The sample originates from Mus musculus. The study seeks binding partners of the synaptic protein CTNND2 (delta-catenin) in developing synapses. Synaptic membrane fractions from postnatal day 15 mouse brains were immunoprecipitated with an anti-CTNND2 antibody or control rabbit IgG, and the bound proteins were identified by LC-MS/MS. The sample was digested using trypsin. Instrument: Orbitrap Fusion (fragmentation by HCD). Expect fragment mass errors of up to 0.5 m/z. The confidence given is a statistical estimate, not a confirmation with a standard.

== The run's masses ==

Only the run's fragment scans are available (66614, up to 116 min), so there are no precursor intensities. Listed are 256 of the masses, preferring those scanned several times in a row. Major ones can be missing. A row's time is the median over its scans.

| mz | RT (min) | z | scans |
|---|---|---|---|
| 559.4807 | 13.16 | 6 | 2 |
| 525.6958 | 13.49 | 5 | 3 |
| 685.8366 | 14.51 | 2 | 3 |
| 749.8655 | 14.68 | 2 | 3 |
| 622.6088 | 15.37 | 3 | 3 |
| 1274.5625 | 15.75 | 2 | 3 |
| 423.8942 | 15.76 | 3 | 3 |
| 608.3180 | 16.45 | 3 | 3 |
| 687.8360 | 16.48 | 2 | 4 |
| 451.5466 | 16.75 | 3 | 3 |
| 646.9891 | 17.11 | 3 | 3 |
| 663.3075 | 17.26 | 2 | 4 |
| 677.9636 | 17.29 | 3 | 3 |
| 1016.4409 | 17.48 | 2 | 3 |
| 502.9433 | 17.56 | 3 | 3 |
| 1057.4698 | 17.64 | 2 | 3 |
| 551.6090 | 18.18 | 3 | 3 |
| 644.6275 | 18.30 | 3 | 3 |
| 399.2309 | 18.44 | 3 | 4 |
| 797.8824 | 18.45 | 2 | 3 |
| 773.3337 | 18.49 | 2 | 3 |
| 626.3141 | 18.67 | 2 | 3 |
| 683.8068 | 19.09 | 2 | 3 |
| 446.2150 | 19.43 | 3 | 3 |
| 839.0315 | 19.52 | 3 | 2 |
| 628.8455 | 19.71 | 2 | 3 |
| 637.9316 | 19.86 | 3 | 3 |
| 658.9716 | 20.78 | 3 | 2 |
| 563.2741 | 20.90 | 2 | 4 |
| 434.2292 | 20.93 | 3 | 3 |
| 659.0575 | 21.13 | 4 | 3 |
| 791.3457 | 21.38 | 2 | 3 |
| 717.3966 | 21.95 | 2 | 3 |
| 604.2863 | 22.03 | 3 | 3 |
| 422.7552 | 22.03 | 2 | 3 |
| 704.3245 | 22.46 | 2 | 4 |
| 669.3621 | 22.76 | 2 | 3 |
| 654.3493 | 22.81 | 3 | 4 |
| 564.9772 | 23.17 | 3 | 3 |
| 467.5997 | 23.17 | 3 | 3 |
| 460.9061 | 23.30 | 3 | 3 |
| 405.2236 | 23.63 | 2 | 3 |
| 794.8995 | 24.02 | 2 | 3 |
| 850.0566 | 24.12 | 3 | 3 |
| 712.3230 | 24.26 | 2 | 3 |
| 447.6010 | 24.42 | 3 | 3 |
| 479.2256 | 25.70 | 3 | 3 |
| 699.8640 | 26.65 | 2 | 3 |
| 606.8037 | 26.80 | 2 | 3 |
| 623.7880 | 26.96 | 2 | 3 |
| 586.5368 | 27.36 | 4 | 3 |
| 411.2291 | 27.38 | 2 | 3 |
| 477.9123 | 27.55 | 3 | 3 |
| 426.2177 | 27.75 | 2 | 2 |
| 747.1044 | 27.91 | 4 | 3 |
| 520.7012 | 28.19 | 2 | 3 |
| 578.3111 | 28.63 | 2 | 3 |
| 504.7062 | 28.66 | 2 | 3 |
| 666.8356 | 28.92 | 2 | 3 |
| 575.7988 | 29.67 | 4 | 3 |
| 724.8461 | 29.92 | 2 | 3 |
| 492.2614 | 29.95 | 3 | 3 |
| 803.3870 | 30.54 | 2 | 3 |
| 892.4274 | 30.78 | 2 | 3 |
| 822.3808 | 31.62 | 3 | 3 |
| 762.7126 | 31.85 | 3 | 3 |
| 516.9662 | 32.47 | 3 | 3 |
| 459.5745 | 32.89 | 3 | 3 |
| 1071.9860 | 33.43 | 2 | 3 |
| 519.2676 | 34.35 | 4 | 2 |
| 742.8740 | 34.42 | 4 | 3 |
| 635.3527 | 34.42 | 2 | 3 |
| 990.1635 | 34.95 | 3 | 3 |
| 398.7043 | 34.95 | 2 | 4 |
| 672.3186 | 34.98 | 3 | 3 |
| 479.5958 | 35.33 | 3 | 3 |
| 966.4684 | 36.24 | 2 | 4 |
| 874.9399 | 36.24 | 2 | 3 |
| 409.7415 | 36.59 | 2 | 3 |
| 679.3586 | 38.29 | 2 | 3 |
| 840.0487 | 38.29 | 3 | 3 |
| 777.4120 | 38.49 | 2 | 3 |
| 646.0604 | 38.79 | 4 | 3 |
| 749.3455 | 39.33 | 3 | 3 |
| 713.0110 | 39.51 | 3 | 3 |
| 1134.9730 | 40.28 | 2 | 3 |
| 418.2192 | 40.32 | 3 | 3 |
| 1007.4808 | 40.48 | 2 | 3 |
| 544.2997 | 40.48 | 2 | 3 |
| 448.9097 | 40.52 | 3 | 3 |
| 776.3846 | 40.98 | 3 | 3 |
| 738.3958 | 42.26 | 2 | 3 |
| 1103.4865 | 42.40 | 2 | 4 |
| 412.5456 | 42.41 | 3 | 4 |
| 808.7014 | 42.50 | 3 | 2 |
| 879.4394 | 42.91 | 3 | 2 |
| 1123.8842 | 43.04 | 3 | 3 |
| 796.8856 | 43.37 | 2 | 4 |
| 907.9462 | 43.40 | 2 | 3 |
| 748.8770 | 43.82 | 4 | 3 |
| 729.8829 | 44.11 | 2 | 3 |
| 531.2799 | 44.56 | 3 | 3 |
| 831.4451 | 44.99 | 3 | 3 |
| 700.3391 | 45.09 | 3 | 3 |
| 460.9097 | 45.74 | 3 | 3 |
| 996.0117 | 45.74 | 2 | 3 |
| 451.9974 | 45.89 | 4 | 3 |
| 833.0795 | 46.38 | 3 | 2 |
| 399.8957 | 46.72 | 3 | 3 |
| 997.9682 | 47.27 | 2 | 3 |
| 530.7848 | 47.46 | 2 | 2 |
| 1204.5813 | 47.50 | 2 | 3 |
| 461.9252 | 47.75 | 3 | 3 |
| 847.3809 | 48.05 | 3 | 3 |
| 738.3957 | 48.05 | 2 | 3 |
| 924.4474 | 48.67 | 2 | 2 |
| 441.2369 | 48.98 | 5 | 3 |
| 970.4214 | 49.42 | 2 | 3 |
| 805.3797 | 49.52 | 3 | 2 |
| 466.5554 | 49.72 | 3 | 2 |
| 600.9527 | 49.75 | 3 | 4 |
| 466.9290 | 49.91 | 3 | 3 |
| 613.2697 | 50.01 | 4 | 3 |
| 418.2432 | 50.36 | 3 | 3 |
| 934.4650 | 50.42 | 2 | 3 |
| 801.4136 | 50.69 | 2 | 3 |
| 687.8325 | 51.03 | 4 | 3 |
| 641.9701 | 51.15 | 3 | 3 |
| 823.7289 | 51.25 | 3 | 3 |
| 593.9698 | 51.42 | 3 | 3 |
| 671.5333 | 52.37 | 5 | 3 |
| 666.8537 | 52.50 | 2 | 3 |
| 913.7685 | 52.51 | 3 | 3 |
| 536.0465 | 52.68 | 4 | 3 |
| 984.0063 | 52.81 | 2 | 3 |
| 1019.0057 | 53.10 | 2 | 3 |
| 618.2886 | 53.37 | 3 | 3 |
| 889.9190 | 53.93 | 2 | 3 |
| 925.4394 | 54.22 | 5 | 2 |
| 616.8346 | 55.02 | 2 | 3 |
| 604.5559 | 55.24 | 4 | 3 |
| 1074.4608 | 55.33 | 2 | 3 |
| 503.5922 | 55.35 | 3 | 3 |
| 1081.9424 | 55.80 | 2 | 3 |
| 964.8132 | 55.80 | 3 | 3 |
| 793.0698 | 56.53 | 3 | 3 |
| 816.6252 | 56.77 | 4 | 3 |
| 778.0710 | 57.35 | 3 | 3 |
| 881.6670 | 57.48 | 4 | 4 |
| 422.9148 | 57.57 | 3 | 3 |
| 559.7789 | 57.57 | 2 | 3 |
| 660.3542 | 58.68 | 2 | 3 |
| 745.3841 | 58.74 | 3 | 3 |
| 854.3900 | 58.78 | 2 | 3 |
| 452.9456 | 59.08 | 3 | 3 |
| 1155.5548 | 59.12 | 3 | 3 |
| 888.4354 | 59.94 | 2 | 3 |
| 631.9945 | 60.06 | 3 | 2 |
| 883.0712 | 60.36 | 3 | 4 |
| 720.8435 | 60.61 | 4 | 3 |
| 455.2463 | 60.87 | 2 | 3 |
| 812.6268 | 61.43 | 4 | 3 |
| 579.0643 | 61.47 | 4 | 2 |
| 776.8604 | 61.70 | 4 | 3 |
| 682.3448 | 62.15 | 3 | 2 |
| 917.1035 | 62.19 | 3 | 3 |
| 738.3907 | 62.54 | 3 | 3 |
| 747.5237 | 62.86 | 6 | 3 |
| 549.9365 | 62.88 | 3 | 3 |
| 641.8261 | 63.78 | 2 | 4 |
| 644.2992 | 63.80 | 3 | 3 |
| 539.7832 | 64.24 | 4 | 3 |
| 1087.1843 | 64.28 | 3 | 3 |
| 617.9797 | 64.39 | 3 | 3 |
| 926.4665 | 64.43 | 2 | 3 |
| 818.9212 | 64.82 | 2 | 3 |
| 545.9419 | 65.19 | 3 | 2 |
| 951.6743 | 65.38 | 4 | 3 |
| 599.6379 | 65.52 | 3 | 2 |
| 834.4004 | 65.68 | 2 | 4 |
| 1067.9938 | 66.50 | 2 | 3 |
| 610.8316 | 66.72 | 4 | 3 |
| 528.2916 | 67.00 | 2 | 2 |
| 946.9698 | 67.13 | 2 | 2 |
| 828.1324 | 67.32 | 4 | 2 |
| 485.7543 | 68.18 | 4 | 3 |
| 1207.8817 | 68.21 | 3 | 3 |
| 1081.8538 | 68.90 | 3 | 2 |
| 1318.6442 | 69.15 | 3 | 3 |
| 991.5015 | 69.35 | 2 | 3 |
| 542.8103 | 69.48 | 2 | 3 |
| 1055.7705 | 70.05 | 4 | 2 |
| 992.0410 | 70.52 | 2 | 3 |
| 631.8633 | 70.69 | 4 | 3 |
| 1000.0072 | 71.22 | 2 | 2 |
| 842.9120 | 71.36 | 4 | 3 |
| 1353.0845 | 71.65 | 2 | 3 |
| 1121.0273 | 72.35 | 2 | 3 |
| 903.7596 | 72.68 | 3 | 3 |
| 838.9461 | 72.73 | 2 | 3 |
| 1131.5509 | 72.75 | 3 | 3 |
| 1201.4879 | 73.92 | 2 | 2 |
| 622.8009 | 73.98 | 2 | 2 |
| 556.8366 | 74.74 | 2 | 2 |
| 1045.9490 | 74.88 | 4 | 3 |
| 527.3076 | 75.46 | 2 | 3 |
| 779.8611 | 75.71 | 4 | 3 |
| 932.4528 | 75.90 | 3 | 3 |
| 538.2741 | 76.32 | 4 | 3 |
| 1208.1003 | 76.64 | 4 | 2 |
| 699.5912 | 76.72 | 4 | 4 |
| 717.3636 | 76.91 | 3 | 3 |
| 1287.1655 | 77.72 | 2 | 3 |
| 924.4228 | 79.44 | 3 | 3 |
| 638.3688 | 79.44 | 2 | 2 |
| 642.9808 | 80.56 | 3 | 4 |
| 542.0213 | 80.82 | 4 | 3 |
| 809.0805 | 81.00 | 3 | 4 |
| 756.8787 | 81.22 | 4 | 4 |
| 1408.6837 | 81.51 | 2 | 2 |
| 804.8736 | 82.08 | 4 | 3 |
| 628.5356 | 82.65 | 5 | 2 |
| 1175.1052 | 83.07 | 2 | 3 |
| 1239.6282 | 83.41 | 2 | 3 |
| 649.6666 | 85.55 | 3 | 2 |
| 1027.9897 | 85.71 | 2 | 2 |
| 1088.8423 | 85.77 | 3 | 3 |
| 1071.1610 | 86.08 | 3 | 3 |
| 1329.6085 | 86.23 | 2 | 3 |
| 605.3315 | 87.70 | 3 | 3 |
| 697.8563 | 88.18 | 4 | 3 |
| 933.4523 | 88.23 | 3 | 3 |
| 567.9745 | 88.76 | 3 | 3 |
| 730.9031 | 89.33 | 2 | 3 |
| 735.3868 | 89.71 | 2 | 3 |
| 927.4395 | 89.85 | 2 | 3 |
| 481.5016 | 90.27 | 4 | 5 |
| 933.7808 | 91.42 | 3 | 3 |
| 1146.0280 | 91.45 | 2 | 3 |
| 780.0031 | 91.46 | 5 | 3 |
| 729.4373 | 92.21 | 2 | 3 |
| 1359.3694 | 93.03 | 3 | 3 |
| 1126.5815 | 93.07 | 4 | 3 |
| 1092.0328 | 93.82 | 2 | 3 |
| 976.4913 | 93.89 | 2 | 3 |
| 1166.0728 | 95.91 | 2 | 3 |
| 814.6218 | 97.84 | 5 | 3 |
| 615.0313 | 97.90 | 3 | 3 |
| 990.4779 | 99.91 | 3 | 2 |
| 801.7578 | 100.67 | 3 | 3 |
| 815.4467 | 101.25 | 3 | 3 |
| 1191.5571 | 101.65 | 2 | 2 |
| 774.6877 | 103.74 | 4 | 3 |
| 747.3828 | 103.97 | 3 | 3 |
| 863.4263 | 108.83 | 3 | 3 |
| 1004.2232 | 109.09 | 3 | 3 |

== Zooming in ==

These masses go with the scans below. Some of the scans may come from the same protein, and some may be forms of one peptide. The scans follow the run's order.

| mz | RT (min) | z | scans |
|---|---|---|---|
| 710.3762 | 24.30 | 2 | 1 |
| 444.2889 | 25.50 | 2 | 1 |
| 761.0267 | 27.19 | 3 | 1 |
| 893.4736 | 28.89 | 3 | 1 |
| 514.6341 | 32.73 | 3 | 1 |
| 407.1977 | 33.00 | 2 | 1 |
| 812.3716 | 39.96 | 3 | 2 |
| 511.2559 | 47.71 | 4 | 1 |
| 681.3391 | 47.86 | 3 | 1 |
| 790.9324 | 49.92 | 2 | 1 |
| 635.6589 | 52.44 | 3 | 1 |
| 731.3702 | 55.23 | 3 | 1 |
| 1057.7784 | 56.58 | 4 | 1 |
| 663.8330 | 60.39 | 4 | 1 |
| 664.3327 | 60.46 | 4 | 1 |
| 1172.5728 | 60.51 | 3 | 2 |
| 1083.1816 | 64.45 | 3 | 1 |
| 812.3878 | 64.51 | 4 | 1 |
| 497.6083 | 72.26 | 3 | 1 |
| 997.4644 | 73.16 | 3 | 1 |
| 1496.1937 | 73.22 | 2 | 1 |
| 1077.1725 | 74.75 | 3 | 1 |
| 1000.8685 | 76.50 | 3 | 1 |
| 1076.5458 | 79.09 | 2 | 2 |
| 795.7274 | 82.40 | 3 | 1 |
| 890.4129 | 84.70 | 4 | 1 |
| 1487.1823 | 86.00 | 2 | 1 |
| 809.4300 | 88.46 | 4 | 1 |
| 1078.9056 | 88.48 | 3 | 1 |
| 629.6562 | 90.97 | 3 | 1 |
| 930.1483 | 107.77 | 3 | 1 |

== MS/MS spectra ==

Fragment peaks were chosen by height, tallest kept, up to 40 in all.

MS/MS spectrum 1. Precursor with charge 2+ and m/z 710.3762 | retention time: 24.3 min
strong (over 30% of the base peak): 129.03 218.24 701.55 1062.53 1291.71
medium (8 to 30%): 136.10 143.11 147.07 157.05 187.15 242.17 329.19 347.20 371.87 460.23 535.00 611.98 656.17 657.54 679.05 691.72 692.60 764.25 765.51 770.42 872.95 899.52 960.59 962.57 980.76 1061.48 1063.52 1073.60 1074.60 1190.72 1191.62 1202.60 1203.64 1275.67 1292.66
Candidate peptides:
1. KTQYENPVLEAK | near certain, 99%
From: Membrane-associated guanylate kinase, WW and PDZ domain-containing protein 1 (Magi1, Q6RHR9)
Fragment matches: 129.03 y1-H2O | 136.10 immonium Y | 147.07 y1 | 218.24 y2 | 329.19 y3-H2O or y6^2 | 347.20 y3 | 460.23 y4 | 656.17 y6 | 701.55 precursor-H2O^2 | 764.25 b6 | 770.42 y7 | 899.52 y8 | 960.59 b8 | 1062.53 y9 | 1063.52 y9 isotope | 1073.60 b9 | 1074.60 b9 isotope | 1190.72 y10 | 1191.62 y10 isotope | 1202.60 b10 | 1291.71 y11 | 1292.66 y11 isotope

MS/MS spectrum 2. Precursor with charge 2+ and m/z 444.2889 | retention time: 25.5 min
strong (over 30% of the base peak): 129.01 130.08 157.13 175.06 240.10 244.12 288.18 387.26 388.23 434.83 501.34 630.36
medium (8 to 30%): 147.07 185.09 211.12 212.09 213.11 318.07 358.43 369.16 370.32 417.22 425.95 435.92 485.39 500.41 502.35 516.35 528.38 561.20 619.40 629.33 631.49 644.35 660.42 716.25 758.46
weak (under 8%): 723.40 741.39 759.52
Candidate peptides:
1. KVVFAVPK | near certain, 99%
From: Membrane-associated guanylate kinase, WW and PDZ domain-containing protein 1 (Magi1, Q6RHR9)
Fragment matches: 129.01 y1-H2O | 147.07 y1 | 211.12 b2-NH3 | 244.12 y2 | 434.83 precursor-H2O^2 | 528.38 b5-NH3 | 561.20 y5 | 644.35 b6 | 660.42 y6 | 723.40 b7-H2O | 741.39 b7

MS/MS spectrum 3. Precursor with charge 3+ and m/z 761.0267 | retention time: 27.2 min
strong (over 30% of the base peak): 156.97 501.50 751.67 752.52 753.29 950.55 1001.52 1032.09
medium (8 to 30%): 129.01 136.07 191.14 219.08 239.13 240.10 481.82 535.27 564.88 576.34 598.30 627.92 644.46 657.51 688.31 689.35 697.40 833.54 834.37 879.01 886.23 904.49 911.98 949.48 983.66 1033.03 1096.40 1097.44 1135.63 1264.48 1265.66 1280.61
Candidate peptides:
1. SMYENRPMSPSPASGLSKGER | near certain, 99%
From: Membrane-associated guanylate kinase, WW and PDZ domain-containing protein 1 (Magi1, Q6RHR9)
Fragment matches: 136.07 immonium Y | 156.97 y1-H2O | 191.14 a2 | 219.08 b2 | 501.50 y10^2 | 576.34 y5 | 688.31 y19^3 | 689.35 y6 | 833.54 y8 | 834.37 y8 isotope | 886.23 y17^2 | 904.49 y9 | 950.55 y18^2 | 1001.52 y10 | 1032.09 y19^2 | 1096.40 b9 | 1280.61 b11

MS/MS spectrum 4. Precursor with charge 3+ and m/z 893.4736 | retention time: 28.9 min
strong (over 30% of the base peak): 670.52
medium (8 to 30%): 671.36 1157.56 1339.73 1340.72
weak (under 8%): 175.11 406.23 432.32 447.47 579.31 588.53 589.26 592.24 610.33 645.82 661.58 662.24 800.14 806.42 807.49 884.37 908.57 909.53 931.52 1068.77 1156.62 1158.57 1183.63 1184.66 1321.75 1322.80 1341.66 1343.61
Candidate peptides: no reliable match

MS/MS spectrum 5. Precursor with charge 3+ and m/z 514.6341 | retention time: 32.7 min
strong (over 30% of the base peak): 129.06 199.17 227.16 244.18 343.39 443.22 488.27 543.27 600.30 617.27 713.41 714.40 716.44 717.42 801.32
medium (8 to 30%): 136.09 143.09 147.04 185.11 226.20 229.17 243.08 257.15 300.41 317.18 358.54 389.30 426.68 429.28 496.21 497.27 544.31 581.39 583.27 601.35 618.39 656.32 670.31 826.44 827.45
Candidate peptides:
1. GLKEGDLIVEVNKK | near certain, 99%
From: Membrane-associated guanylate kinase, WW and PDZ domain-containing protein 1 (Magi1, Q6RHR9)
Fragment matches: 129.06 y1-H2O | 143.09 a2 | 147.04 y1 | 243.08 b5^2 | 257.15 y2-H2O | 389.30 y3 | 488.27 y4 | 583.27 b6-NH3 | 600.30 b6 | 617.27 y5 | 618.39 y5 isotope | 713.41 b7 | 714.40 b7 isotope | 716.44 y6 | 717.42 y6 isotope | 826.44 b8 | 827.45 b8 isotope

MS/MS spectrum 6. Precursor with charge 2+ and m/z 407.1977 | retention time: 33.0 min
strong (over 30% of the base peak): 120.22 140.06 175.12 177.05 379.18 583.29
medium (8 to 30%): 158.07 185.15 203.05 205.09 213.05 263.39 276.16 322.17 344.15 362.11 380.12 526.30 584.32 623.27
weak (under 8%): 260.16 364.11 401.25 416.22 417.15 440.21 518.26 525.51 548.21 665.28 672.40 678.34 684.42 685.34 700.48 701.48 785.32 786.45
Candidate peptides:
1. ETGFGFR | near certain, 99%
From: Membrane-associated guanylate kinase, WW and PDZ domain-containing protein 1 (Magi1, Q6RHR9)
Fragment matches: 120.22 immonium F | 158.07 y1-NH3 | 175.12 y1 | 203.05 a2 | 213.05 b2-H2O | 260.16 a3 | 322.17 y2 | 362.11 y3-NH3 | 379.18 y3 | 380.12 y3 isotope | 526.30 y4 | 583.29 y5 | 584.32 y5 isotope | 684.42 y6 | 685.34 y6 isotope

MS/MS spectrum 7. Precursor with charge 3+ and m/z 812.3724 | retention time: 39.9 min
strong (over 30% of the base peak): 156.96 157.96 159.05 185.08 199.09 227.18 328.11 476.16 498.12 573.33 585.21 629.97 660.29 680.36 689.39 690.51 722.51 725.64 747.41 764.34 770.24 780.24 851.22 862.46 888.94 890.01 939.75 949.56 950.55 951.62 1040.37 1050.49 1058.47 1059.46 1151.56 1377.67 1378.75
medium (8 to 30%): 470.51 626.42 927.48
Candidate peptides:
1. HTGMASIDSSAPETTSDSSPTLSR | very likely, 90%
From: Zinc finger SWIM domain-containing protein 8 (Zswim8, Q3UHH1)
Fragment matches: 476.16 y4 | 498.12 b5 | 573.33 y5 | 585.21 b6 | 660.29 y6 | 680.36 b7-H2O or y13-H2O^2 | 689.39 y13^2 | 747.41 y7 | 862.46 y8 | 949.56 y9 | 950.55 y9 isotope | 1050.49 y10 | 1058.47 b11 | 1059.46 b11 isotope | 1151.56 y11 | 1377.67 y13 | 1378.75 y13 isotope

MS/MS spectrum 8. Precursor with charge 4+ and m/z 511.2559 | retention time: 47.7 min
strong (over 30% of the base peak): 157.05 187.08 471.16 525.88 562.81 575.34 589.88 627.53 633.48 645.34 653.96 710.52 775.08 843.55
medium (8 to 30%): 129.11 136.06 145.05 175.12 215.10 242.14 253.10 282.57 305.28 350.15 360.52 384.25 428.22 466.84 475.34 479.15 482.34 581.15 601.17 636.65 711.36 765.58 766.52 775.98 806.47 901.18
Candidate peptides:
1. GSPDHELQQTIRDNLYR | near certain, 99%
From: Membrane-associated guanylate kinase, WW and PDZ domain-containing protein 1 (Magi1, Q6RHR9)
Fragment matches: 136.06 immonium Y | 145.05 b2 | 157.05 y1-H2O | 175.12 y1 | 242.14 b3 | 475.34 y7^2 | 525.88 y8^2 | 562.81 y13^3 | 589.88 y9^2 | 601.17 y14^3 | 633.48 y15^3 | 653.96 y10^2 | 710.52 y11^2 | 775.08 y12^2 | 843.55 y13^2 | 901.18 y14^2

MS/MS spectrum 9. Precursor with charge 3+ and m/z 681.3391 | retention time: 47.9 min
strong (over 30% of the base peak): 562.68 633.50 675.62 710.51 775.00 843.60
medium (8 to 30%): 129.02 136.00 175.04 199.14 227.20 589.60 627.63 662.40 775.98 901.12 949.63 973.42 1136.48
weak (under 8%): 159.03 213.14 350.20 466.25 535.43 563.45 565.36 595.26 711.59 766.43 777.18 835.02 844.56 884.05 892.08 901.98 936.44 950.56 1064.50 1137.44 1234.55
Same neutral mass as scan 8, at another charge and at about the same time. Shared peaks include that scan's y1, y9^2, y11^2, y12^2, y13^2, y13^3, y14^2 and y15^3.
Candidate peptides:
1. GSPDHELQQTIRDNLYR | near certain, 99%
From: Membrane-associated guanylate kinase, WW and PDZ domain-containing protein 1 (Magi1, Q6RHR9)
Fragment matches: 136.00 immonium Y | 175.04 y1 | 562.68 y13^3 | 565.36 y4 | 589.60 y9^2 | 633.50 y15^3 | 662.40 y5-H2O or y16^3 | 675.62 precursor-H2O^3 | 710.51 y11^2 | 775.00 y12^2 | 843.60 y13^2 | 892.08 y14-H2O^2 | 901.12 y14^2 | 949.63 y7 or y15^2

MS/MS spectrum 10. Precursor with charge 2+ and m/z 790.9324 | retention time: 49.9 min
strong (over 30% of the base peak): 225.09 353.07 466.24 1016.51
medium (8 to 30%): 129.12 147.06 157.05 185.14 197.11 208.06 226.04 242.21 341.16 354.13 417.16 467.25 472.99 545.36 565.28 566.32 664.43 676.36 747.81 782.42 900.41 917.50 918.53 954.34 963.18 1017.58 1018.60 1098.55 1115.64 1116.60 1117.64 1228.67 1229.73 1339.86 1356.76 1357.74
Candidate peptides:
1. SHQLVVQLMQQAAK | near certain, 99%
From: Membrane-associated guanylate kinase, WW and PDZ domain-containing protein 1 (Magi1, Q6RHR9)
Fragment matches: 129.12 y1-H2O | 147.06 y1 | 197.11 a2 | 208.06 b2-NH3 | 225.09 b2 | 353.07 b3 | 354.13 b3 isotope | 417.16 y4 | 466.24 b4 | 467.25 b4 isotope | 545.36 y5 | 565.28 b5 | 566.32 b5 isotope | 664.43 b6 | 676.36 y6 | 900.41 y8-NH3 | 917.50 y8 | 918.53 y8 isotope | 1016.51 y9 | 1017.58 y9 isotope | 1098.55 y10-NH3 | 1115.64 y10 | 1228.67 y11 | 1229.73 y11 isotope | 1356.76 y12 | 1357.74 y12 isotope

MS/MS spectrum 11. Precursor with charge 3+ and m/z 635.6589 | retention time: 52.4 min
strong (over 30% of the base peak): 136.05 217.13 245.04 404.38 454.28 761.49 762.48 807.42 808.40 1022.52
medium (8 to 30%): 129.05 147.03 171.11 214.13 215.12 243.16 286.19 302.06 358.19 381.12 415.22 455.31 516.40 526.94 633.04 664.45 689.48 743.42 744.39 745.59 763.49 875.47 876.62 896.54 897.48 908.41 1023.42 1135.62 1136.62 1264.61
Candidate peptides:
1. IGDEILEINGETTKNMK | near certain, 99%
From: Membrane-associated guanylate kinase, WW and PDZ domain-containing protein 1 (Magi1, Q6RHR9)
Fragment matches: 129.05 y1-H2O | 147.03 y1 | 171.11 b2 | 286.19 b3 | 415.22 b4 | 633.04 y11^2 | 689.48 y12^2 | 896.54 y16^2 | 908.41 y8 | 1022.52 y9 | 1023.42 y9 isotope | 1135.62 y10 | 1136.62 y10 isotope | 1264.61 y11

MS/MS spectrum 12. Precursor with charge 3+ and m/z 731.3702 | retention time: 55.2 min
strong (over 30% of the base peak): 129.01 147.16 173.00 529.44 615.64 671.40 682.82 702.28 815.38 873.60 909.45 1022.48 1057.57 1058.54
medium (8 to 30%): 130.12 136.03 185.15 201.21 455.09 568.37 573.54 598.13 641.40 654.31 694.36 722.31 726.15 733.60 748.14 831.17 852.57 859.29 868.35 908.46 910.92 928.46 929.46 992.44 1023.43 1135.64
Relative to scan 11, the neutral mass is about 287.13 Da heavier. The peaks in common include that scan's y1, y8, y9 and y10. Shifted by that mass: scan 11's b4 to 702.28 (b6 here).
Candidate peptides:
1. MRIGDEILEINGETTKNMK | near certain, 99%
From: Membrane-associated guanylate kinase, WW and PDZ domain-containing protein 1 (Magi1, Q6RHR9)
Fragment matches: 129.01 y1-H2O | 147.16 y1 | 201.21 b3^2 | 529.44 b9^2 | 568.37 y10^2 | 598.13 y16^3 | 671.40 b12^2 | 682.82 b18^3 | 702.28 b6 | 722.31 y6 | 815.38 b7 | 868.35 y15^2 | 908.46 y8 | 928.46 b8 | 1022.48 y9 | 1057.57 b9 | 1058.54 b9 isotope | 1135.64 y10

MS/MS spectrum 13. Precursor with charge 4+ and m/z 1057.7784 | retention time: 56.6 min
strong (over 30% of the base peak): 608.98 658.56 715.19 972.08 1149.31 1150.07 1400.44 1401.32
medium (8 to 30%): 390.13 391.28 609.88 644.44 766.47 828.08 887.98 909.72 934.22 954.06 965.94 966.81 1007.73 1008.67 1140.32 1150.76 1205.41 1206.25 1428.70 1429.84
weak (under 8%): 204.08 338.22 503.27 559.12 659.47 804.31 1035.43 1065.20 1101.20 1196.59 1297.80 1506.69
Candidate peptides:
1. SLHTASPSHGIQVLPEYLPADAPAPDQTDSSGQKKPDPFK isolated at M+1 | very likely, 85%
From: Membrane-associated guanylate kinase, WW and PDZ domain-containing protein 1 (Magi1, Q6RHR9)
Fragment matches: 338.22 b3 | 608.98 b12^2 | 658.56 b13^2 | 715.19 b14^2 | 766.47 y22^3 | 804.31 y23^3 | 828.08 b16^2 | 887.98 y16^2 | 909.72 b17^2 | 934.22 y26^3 | 972.08 y18^2 | 1007.73 y19^2 | 1065.20 y20^2 | 1140.32 y22-H2O^2 | 1149.31 y22^2 | 1196.59 y23-H2O^2 | 1400.44 y26^2 | 1428.70 b14 | 1429.84 b14 isotope | 1506.69 y28^2

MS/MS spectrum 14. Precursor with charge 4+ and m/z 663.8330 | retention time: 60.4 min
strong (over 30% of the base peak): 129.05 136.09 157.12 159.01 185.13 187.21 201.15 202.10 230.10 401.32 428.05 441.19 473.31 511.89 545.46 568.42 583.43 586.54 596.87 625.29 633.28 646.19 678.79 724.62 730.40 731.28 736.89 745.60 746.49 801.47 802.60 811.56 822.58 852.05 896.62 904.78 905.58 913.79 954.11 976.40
Candidate peptides:
1. METGDVIVSVNDTCVLGHTHAQVVK | very likely, 90%
From: Membrane-associated guanylate kinase, WW and PDZ domain-containing protein 1 (Magi1, Q6RHR9)
Fragment matches: 473.31 y4 | 633.28 b6 | 646.19 y12^2 | 745.60 y21^3 or y14-H2O^2 | 811.56 y15^2 | 904.78 y17^2 | 954.11 y18^2 | 976.40 y9

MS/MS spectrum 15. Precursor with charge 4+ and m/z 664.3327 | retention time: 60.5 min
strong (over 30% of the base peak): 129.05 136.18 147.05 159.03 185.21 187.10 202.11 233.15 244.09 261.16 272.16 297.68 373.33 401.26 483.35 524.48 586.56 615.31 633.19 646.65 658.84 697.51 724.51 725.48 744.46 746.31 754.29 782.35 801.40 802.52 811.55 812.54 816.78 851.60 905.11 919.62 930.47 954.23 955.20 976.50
Candidate peptides:
1. METGDVIVSVNDTCVLGHTHAQVVK isolated at M+2 | likely, 70%
2. METGDVIVSVN[Deamidated]DTCVLGHTHAQVVK isolated at M+1 | long shot, 20%
Either deamidation, or the instrument picked a heavier isotope.
From: Membrane-associated guanylate kinase, WW and PDZ domain-containing protein 1 (Magi1, Q6RHR9)
Fragment matches, assuming the first: 129.05 y1-H2O | 147.05 y1 | 233.15 a2 | 261.16 b2 | 633.19 b6 | 646.65 y12^2 | 746.31 b7 | 754.29 y14^2 | 782.35 y7 or b15^2 | 811.55 y15^2 | 919.62 y8 | 954.23 y18^2 | 976.50 y9

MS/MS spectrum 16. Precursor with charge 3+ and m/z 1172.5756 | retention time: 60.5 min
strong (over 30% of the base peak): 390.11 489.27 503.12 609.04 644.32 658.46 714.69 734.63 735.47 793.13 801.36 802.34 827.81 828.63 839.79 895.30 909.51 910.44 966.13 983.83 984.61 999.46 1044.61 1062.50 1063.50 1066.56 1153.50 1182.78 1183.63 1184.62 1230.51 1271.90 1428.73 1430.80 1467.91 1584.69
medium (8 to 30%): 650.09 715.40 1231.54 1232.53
Candidate peptides:
1. SLHTASPSHGIQVLPEYLPADAPAPDQTDSSGQK isolated at M+1 | toss-up, 60%
From: Membrane-associated guanylate kinase, WW and PDZ domain-containing protein 1 (Magi1, Q6RHR9), if the peptide is right
Fragment matches: 609.04 b12^2 | 658.46 b13^2 | 793.13 y16^2 | 827.81 b16^2 | 909.51 b17^2 | 966.13 b18^2 | 1062.50 y10 | 1230.51 y12 | 1231.54 y12 isotope | 1428.73 b14 | 1584.69 y16

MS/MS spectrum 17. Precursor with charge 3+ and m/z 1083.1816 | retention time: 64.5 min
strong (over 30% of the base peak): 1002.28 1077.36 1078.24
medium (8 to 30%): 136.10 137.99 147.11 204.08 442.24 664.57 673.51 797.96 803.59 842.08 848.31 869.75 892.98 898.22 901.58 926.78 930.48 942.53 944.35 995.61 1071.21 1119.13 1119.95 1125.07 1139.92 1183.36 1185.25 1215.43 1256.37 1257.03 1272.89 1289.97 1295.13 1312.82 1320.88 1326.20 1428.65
Candidate peptides:
1. QDSQFEFKGPQAAQEQDFYTVELERGAK isolated at M+1 | very likely, 90%
From: Membrane-associated guanylate kinase, WW and PDZ domain-containing protein 1 (Magi1, Q6RHR9)
Fragment matches: 136.10 immonium Y | 147.11 y1 | 673.51 y6 | 898.22 y15-H2O^2 | 901.58 y8 | 930.48 y24^3 | 942.53 y16^2 | 1002.28 y26^3 or y9 | 1119.13 y20^2 | 1183.36 y21^2 | 1257.03 y22^2 | 1312.82 y11

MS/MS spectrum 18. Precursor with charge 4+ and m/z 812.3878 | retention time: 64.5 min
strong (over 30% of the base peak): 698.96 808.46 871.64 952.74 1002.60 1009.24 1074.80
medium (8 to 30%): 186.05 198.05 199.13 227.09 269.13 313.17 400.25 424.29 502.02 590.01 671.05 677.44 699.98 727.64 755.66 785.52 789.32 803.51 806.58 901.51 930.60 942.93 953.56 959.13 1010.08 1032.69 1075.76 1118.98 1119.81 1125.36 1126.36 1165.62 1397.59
Candidate peptides:
1. QDSQFEFKGPQAAQEQDFYTVELERGAK | very likely, 90%
From: Membrane-associated guanylate kinase, WW and PDZ domain-containing protein 1 (Magi1, Q6RHR9)
Fragment matches: 227.09 b2-NH3 | 313.17 b3-H2O | 502.02 y9^2 | 727.64 y19^3 | 785.52 y7-NH3 | 789.32 y21^3 | 901.51 y8 | 942.93 y16^2 | 959.13 b17-H2O^2 | 1002.60 y9 | 1032.69 b18-H2O^2 | 1118.98 y20^2 | 1165.62 y10

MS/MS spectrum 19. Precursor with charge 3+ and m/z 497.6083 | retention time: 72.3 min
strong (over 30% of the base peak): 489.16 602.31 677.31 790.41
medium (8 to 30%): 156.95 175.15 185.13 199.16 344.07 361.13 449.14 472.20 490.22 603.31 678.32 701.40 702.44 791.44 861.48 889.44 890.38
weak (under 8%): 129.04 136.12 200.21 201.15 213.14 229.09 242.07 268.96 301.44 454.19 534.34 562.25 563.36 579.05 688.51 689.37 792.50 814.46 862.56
Candidate peptides:
1. REYIDLVIQWR | near certain, 99%
From: E3 ubiquitin-protein ligase NEDD4-like (Nedd4l, Q8CFI0)
Fragment matches: 129.04 a1 | 136.12 immonium Y | 175.15 y1 | 344.07 y2-NH3 | 361.13 y2 | 449.14 b3 | 472.20 y3-NH3 | 489.16 y3 | 490.22 y3 isotope | 534.34 a4 | 562.25 b4 | 602.31 y4 | 677.31 b5 | 678.32 b5 isotope | 701.40 y5 | 702.44 y5 isotope | 790.41 b6 | 791.44 b6 isotope | 814.46 y6 | 861.48 a7 | 889.44 b7 | 890.38 b7 isotope

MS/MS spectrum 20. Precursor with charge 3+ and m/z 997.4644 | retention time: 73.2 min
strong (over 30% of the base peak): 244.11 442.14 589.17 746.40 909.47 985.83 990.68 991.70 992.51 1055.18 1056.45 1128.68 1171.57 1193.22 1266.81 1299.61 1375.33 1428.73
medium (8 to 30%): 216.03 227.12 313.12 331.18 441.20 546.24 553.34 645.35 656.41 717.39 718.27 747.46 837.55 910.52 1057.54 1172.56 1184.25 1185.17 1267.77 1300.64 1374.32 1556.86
Relative to scan 18, the neutral mass is about 256.15 Da lighter. Moved by the same mass, divided by the ion's charge: that scan's y8 to 645.35 (y5 here), y9 to 746.40 (y6 here), y10 to 909.47 (y7 here), y20^2 to 990.68 (y17^2 here).
Candidate peptides:
1. QDSQFEFKGPQAAQEQDFYTVELER | near certain, 99%
From: Membrane-associated guanylate kinase, WW and PDZ domain-containing protein 1 (Magi1, Q6RHR9)
Fragment matches: 216.03 a2 | 227.12 b2-NH3 | 244.11 b2 | 313.12 b3-H2O | 331.18 b3 | 441.20 b4-H2O | 442.14 b4-NH3 or b7^2 | 546.24 y4 | 645.35 y5 | 718.27 b6-NH3 or b13^2 | 746.40 y6 | 747.46 y6 isotope | 837.55 b15-H2O^2 | 909.47 y7 | 990.68 y17^2 | 991.70 precursor-H2O^3 | 1055.18 y18^2 | 1056.45 y8 | 1057.54 y8 isotope | 1128.68 y19^2 | 1171.57 y9 | 1172.56 y9 isotope | 1184.25 y20-H2O^2 | 1193.22 y20^2 | 1266.81 y21^2 | 1299.61 y10 | 1300.64 y10 isotope | 1374.32 y23^2 | 1428.73 y11 | 1556.86 y12

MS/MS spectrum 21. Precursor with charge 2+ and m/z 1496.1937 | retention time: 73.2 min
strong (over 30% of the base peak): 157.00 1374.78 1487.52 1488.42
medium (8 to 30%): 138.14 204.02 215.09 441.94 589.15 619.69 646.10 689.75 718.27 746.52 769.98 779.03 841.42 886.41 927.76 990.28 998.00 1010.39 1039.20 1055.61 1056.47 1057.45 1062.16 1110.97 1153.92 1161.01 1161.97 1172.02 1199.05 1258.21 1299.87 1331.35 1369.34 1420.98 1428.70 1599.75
Candidate peptides:
1. QDSQFEFKGPQAAQEQDFYTVELER isolated at M+1 | very likely, 85%
From: Membrane-associated guanylate kinase, WW and PDZ domain-containing protein 1 (Magi1, Q6RHR9)
Fragment matches: 718.27 b13^2 or b6-NH3 | 746.52 y6 | 779.03 y12^2 | 1172.02 y9 | 1299.87 y10 | 1428.70 y11

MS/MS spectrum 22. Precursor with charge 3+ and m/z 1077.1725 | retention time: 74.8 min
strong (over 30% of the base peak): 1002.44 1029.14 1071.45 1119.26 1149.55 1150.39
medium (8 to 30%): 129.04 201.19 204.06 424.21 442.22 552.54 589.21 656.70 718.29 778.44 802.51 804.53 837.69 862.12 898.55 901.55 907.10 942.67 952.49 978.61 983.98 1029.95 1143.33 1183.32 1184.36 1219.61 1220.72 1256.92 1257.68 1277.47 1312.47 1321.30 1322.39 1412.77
Compared with scan 18, this peptide measures about 17.03 Da lighter. Shared peaks include that scan's y8, y9, y16^2 and y20^2.
Candidate peptides:
1. [Gln->pyro-Glu]-QDSQFEFKGPQAAQEQDFYTVELERGAK | very likely, 90%
From: Membrane-associated guanylate kinase, WW and PDZ domain-containing protein 1 (Magi1, Q6RHR9)
Fragment matches: 129.04 y1-H2O | 201.19 y2-NH3 | 424.21 b4-H2O | 442.22 b4 | 589.21 b5 | 718.29 b6 | 778.44 y13^2 | 802.51 y7 | 837.69 b15^2 | 901.55 y8 | 907.10 y15^2 | 942.67 y16^2 | 1002.44 y9 | 1071.45 precursor-H2O^3 | 1119.26 y20^2 | 1183.32 y21^2 | 1256.92 y22^2 | 1312.47 y11 or y23-H2O^2 | 1321.30 y23^2

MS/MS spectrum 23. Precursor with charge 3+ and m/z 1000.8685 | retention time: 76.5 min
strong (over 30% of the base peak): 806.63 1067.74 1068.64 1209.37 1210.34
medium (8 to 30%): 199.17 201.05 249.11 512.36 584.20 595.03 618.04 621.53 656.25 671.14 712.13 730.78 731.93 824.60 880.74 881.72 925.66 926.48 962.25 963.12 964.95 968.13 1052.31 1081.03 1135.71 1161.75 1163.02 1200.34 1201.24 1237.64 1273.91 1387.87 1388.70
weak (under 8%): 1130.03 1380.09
Candidate peptides:
1. ILGGNEPGEPIYIGHIVPLGAADTDGRLR | very likely, 90%
From: Membrane-associated guanylate kinase, WW and PDZ domain-containing protein 1 (Magi1, Q6RHR9)
Fragment matches: 199.17 a2 | 584.20 b6 | 621.53 y12^2 | 671.14 y13^2 | 712.13 y20^3 | 806.63 y23^3 | 824.60 y16^2 | 880.74 b17^2 | 925.66 y27^3 | 1067.74 y20^2 | 1200.34 y23-H2O^2 | 1209.37 y23^2 | 1273.91 y24^2 | 1387.87 y27^2

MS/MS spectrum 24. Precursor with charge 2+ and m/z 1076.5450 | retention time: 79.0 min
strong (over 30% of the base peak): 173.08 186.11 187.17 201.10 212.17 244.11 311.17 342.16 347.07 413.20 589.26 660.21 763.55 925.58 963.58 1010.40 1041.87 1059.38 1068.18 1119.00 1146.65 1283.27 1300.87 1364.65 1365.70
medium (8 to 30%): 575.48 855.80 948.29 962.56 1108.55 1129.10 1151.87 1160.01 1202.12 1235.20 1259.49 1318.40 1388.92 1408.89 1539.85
Candidate peptides:
1. NVQALTHNQVVDMLIECPK | near certain, 99%
From: Membrane-associated guanylate kinase, WW and PDZ domain-containing protein 1 (Magi1, Q6RHR9)
Fragment matches: 186.11 a2 | 244.11 y2 | 342.16 b3 | 347.07 y3 | 413.20 b4 | 589.26 y5 | 763.55 y13^2 | 948.29 y8 | 1146.65 y10

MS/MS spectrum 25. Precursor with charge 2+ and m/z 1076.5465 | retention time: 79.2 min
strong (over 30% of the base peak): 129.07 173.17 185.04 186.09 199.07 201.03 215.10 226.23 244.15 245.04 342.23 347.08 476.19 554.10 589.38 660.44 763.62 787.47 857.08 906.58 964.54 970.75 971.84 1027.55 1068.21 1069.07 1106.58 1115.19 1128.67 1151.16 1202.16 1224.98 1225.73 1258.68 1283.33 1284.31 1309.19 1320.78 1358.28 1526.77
Same precursor as scan 24 and at about the same time. The peaks in common include that scan's b3, y2, y3, y5 and y13^2.
Candidate peptides:
1. NVQALTHNQVVDMLIECPK | very likely, 90%
From: Membrane-associated guanylate kinase, WW and PDZ domain-containing protein 1 (Magi1, Q6RHR9)
Fragment matches: 129.07 y1-H2O | 186.09 a2 | 226.23 y2-H2O | 244.15 y2 | 342.23 b3 | 347.08 y3 | 476.19 y4 | 589.38 y5 | 660.44 b12^2 | 763.62 y13^2

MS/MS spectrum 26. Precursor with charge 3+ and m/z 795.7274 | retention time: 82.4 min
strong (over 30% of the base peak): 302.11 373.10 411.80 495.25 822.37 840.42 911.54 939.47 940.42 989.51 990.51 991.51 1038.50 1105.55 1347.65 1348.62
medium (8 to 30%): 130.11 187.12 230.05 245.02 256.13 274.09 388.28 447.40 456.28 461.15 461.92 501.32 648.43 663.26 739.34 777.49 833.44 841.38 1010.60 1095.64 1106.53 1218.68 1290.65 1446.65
Candidate peptides:
1. SSRGFGFTVVGGDEPDEFLQIK | near certain, 99%
From: Membrane-associated guanylate kinase, WW and PDZ domain-containing protein 1 (Magi1, Q6RHR9)
Fragment matches: 130.11 y1-NH3 | 388.28 y3 | 495.25 y8^2 | 501.32 y4 | 648.43 y5 | 739.34 b7 | 777.49 y6 | 822.37 b8-H2O | 840.42 b8 | 841.38 b8 isotope | 939.47 b9 | 940.42 b9 isotope | 989.51 y8 | 990.51 y8 isotope | 1010.60 a10 | 1038.50 b10 | 1095.64 b11 | 1290.65 y11 | 1347.65 y12 | 1348.62 y12 isotope | 1446.65 y13

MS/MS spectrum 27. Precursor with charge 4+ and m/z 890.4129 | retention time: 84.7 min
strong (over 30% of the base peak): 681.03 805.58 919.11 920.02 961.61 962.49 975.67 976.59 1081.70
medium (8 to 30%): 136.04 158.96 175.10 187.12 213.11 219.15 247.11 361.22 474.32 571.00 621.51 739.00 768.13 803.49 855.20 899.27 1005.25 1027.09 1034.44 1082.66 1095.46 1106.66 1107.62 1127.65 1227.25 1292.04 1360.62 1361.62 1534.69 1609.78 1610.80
Candidate peptides:
1. GERDREINSTNFGECQIPDYQEQDIFLWR | near certain, 99%
From: Membrane-associated guanylate kinase, WW and PDZ domain-containing protein 1 (Magi1, Q6RHR9)
Fragment matches: 136.04 immonium Y | 175.10 y1 | 187.12 b2 | 361.22 y2 | 474.32 y3 | 621.51 y4 | 739.00 b13^2 | 803.49 b14^2 | 805.58 y12^2 | 855.20 b15^2 | 919.11 b16^2 | 975.67 b17^2 | 1081.70 b19^2 | 1106.66 y8 | 1107.62 y8 isotope | 1227.25 b21^2 | 1292.04 b22^2 | 1609.78 y12 | 1610.80 y12 isotope

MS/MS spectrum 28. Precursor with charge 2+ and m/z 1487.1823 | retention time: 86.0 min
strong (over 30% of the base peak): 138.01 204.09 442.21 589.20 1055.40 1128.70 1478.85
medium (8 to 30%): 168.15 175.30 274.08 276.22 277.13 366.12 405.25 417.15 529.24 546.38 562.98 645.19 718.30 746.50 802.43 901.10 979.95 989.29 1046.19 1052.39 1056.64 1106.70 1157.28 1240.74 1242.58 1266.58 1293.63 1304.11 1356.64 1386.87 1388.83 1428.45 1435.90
Relative to scan 20, the neutral mass is about 17.02 Da lighter. The peaks in common include that scan's y4, y5, y6, y11, y18^2, y19^2 and y21^2.
Candidate peptides:
1. [Gln->pyro-Glu]-QDSQFEFKGPQAAQEQDFYTVELER | very likely, 90%
From: Membrane-associated guanylate kinase, WW and PDZ domain-containing protein 1 (Magi1, Q6RHR9)
Fragment matches: 175.30 y1 | 417.15 y3 | 442.21 b4 | 529.24 y4-NH3 | 546.38 y4 | 589.20 b5 | 645.19 y5 | 718.30 b6 | 746.50 y6 | 1046.19 y18-H2O^2 | 1055.40 y18^2 | 1128.70 y19^2 | 1266.58 y21^2 | 1428.45 y11

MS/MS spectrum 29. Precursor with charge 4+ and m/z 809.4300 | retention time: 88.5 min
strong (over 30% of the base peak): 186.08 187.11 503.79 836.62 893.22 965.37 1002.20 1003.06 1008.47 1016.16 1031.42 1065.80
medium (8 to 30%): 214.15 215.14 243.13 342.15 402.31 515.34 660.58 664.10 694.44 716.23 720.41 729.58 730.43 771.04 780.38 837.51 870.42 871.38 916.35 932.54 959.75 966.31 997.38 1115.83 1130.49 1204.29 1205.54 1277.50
Candidate peptides:
1. NVQALTHNQVVDMLIECPKGSEVTLLVQR | near certain, 99%
From: Membrane-associated guanylate kinase, WW and PDZ domain-containing protein 1 (Magi1, Q6RHR9)
Fragment matches: 186.08 a2 | 214.15 b2 | 342.15 b3 | 402.31 y3 | 503.79 b9^2 | 515.34 y4 | 660.58 b12^2 | 664.10 y12^2 | 729.58 y6 | 771.04 y14-H2O^2 | 780.38 y14^2 | 836.62 y15^2 | 870.42 y23^3 | 893.22 y16^2 | 965.37 y26^3 | 1016.16 y18^2 | 1065.80 y19^2 | 1130.49 b21-H2O^2 | 1204.29 b22^2

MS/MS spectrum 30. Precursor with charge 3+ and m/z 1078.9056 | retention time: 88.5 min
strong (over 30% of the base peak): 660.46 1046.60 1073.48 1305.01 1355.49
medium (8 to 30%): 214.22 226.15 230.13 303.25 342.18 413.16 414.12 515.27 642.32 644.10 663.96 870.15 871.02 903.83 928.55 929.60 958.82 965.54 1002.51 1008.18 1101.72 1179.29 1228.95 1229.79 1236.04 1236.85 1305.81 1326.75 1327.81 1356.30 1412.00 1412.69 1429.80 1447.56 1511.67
Same neutral mass as scan 29, at another charge and at about the same time. The peaks in common include scan 29's b2, b3, b12^2, y4, y12^2 and y26^3.
Candidate peptides:
1. NVQALTHNQVVDMLIECPKGSEVTLLVQR | near certain, 99%
From: Membrane-associated guanylate kinase, WW and PDZ domain-containing protein 1 (Magi1, Q6RHR9)
Fragment matches: 214.22 b2 | 303.25 y2 | 342.18 b3 | 413.16 b4 | 515.27 y4 | 660.46 b12^2 | 663.96 y12^2 | 870.15 y23^3 or b24^3 | 903.83 b16^2 or y24^3 | 958.82 y17^2 | 965.54 y26^3 | 1008.18 y27^3 | 1101.72 y10 | 1179.29 y21^2 | 1236.04 y22^2 | 1305.01 y23^2 | 1326.75 y12 | 1327.81 y12 isotope | 1355.49 y24^2 | 1412.00 y25^2 | 1412.69 y13-NH3 | 1429.80 y13 | 1447.56 y26^2 | 1511.67 y27^2

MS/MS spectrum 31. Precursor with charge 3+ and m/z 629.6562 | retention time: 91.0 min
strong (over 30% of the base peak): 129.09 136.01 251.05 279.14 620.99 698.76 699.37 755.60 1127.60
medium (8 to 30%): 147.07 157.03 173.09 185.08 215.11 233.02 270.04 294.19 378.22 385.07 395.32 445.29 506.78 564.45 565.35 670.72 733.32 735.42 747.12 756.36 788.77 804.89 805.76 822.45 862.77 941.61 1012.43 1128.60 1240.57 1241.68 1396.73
Candidate peptides:
1. YDVLGVIDSCKEAVTFK | near certain, 99%
From: Membrane-associated guanylate kinase, WW and PDZ domain-containing protein 1 (Magi1, Q6RHR9)
Fragment matches: 129.09 y1-H2O | 136.01 immonium Y | 147.07 y1 | 251.05 a2 | 279.14 b2 | 294.19 y2 | 378.22 b3 | 395.32 y3 | 506.78 y9^2 | 564.45 y10^2 | 620.99 y11^2 | 670.72 y12^2 | 698.76 y13^2 | 747.12 b14^2 | 755.60 y14^2 | 788.77 b15-H2O^2 or b15-NH3^2 | 804.89 y15^2 | 822.45 y7 | 862.77 y16^2 | 1012.43 y9 | 1127.60 y10 | 1128.60 y10 isotope | 1240.57 y11 | 1241.68 y11 isotope | 1396.73 y13

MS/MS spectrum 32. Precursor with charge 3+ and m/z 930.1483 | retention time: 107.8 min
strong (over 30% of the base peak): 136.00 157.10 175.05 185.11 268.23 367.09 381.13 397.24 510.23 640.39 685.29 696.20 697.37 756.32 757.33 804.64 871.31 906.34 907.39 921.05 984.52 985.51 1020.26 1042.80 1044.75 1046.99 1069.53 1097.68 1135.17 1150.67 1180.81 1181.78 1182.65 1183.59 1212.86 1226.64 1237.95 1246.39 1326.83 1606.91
Candidate peptides:
1. NHDTLDPIYLPVALELLDAPEHFR | near certain, 99%
From: Transmembrane protein 132A (Tmem132a, Q922P8)
Fragment matches: 136.00 immonium Y | 157.10 y1-H2O | 175.05 y1 | 367.09 b3 | 397.24 b7^2 | 640.39 b11^2 | 685.29 y5 | 696.20 b6 | 756.32 y6 | 757.33 y6 isotope | 871.31 y7 | 906.34 b8 | 907.39 b8 isotope | 984.52 y8 | 985.51 y8 isotope | 1046.99 y18^2 | 1069.53 b9 | 1097.68 y9 | 1182.65 b10 | 1183.59 b10 isotope | 1226.64 y10 | 1606.91 y14

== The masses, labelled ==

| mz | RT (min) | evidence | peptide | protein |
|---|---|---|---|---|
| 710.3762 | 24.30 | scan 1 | KTQYENPVLEAK | Magi1 |
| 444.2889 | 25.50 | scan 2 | KVVFAVPK | Magi1 |
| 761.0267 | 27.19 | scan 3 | SMYENRPMSPSPASGLSKGER | Magi1 |
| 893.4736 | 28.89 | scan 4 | no label | - |
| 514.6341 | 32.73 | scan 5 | GLKEGDLIVEVNKK | Magi1 |
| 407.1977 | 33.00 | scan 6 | ETGFGFR | Magi1 |
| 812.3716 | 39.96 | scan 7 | HTGMASIDSSAPETTSDSSPTLSR | Zswim8 |
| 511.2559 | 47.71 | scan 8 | GSPDHELQQTIRDNLYR | Magi1 |
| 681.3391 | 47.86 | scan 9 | GSPDHELQQTIRDNLYR | Magi1 |
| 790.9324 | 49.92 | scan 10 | SHQLVVQLMQQAAK | Magi1 |
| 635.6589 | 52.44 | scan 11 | IGDEILEINGETTKNMK | Magi1 |
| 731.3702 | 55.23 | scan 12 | MRIGDEILEINGETTKNMK | Magi1 |
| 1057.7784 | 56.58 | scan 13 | SLHTASPSHGIQVLPEYLPADAPAPDQTDSSGQKKPDPFK isolated at M+1 | Magi1 |
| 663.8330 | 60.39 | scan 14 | METGDVIVSVNDTCVLGHTHAQVVK | Magi1 |
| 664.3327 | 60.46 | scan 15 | METGDVIVSVNDTCVLGHTHAQVVK isolated at M+2 (uncertain) | Magi1 |
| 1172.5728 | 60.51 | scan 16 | SLHTASPSHGIQVLPEYLPADAPAPDQTDSSGQK isolated at M+1 (uncertain) | Magi1, if the peptide is right |
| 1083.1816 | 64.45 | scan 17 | QDSQFEFKGPQAAQEQDFYTVELERGAK isolated at M+1 | Magi1 |
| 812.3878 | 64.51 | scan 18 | QDSQFEFKGPQAAQEQDFYTVELERGAK | Magi1 |
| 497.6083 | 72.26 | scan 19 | REYIDLVIQWR | Nedd4l |
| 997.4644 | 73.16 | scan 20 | QDSQFEFKGPQAAQEQDFYTVELER | Magi1 |
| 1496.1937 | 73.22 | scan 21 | QDSQFEFKGPQAAQEQDFYTVELER isolated at M+1 | Magi1 |
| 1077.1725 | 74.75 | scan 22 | [Gln->pyro-Glu]-QDSQFEFKGPQAAQEQDFYTVELERGAK | Magi1 |
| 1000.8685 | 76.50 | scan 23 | ILGGNEPGEPIYIGHIVPLGAADTDGRLR | Magi1 |
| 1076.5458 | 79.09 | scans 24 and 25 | NVQALTHNQVVDMLIECPK | Magi1 |
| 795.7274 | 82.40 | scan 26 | SSRGFGFTVVGGDEPDEFLQIK | Magi1 |
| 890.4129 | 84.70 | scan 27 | GERDREINSTNFGECQIPDYQEQDIFLWR | Magi1 |
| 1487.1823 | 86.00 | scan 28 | [Gln->pyro-Glu]-QDSQFEFKGPQAAQEQDFYTVELER | Magi1 |
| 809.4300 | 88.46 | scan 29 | NVQALTHNQVVDMLIECPKGSEVTLLVQR | Magi1 |
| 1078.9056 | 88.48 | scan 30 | NVQALTHNQVVDMLIECPKGSEVTLLVQR | Magi1 |
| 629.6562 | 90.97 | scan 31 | YDVLGVIDSCKEAVTFK | Magi1 |
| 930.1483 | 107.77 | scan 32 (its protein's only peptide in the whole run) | NHDTLDPIYLPVALELLDAPEHFR | Tmem132a (rests on one peptide) |

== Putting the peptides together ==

- Scans 1, 2, 3, 5, 6, 8, 9, 10, 11, 12, 13, 14, 15, 17, 18, 20, 21, 22, 23, 24, 25, 26, 27, 28, 29, 30 and 31: 19 peptides of Membrane-associated guanylate kinase, WW and PDZ domain-containing protein 1 (Magi1, Q6RHR9). These scans cover residues 84-100, 123-139, 384-395, 470-491, 505-529, 671-713, 746-785, 792-838, 840-875, 892-905, 916-923, 1113-1140 and 1173-1191 of its 1471 residues. Scan 16 may belong here too.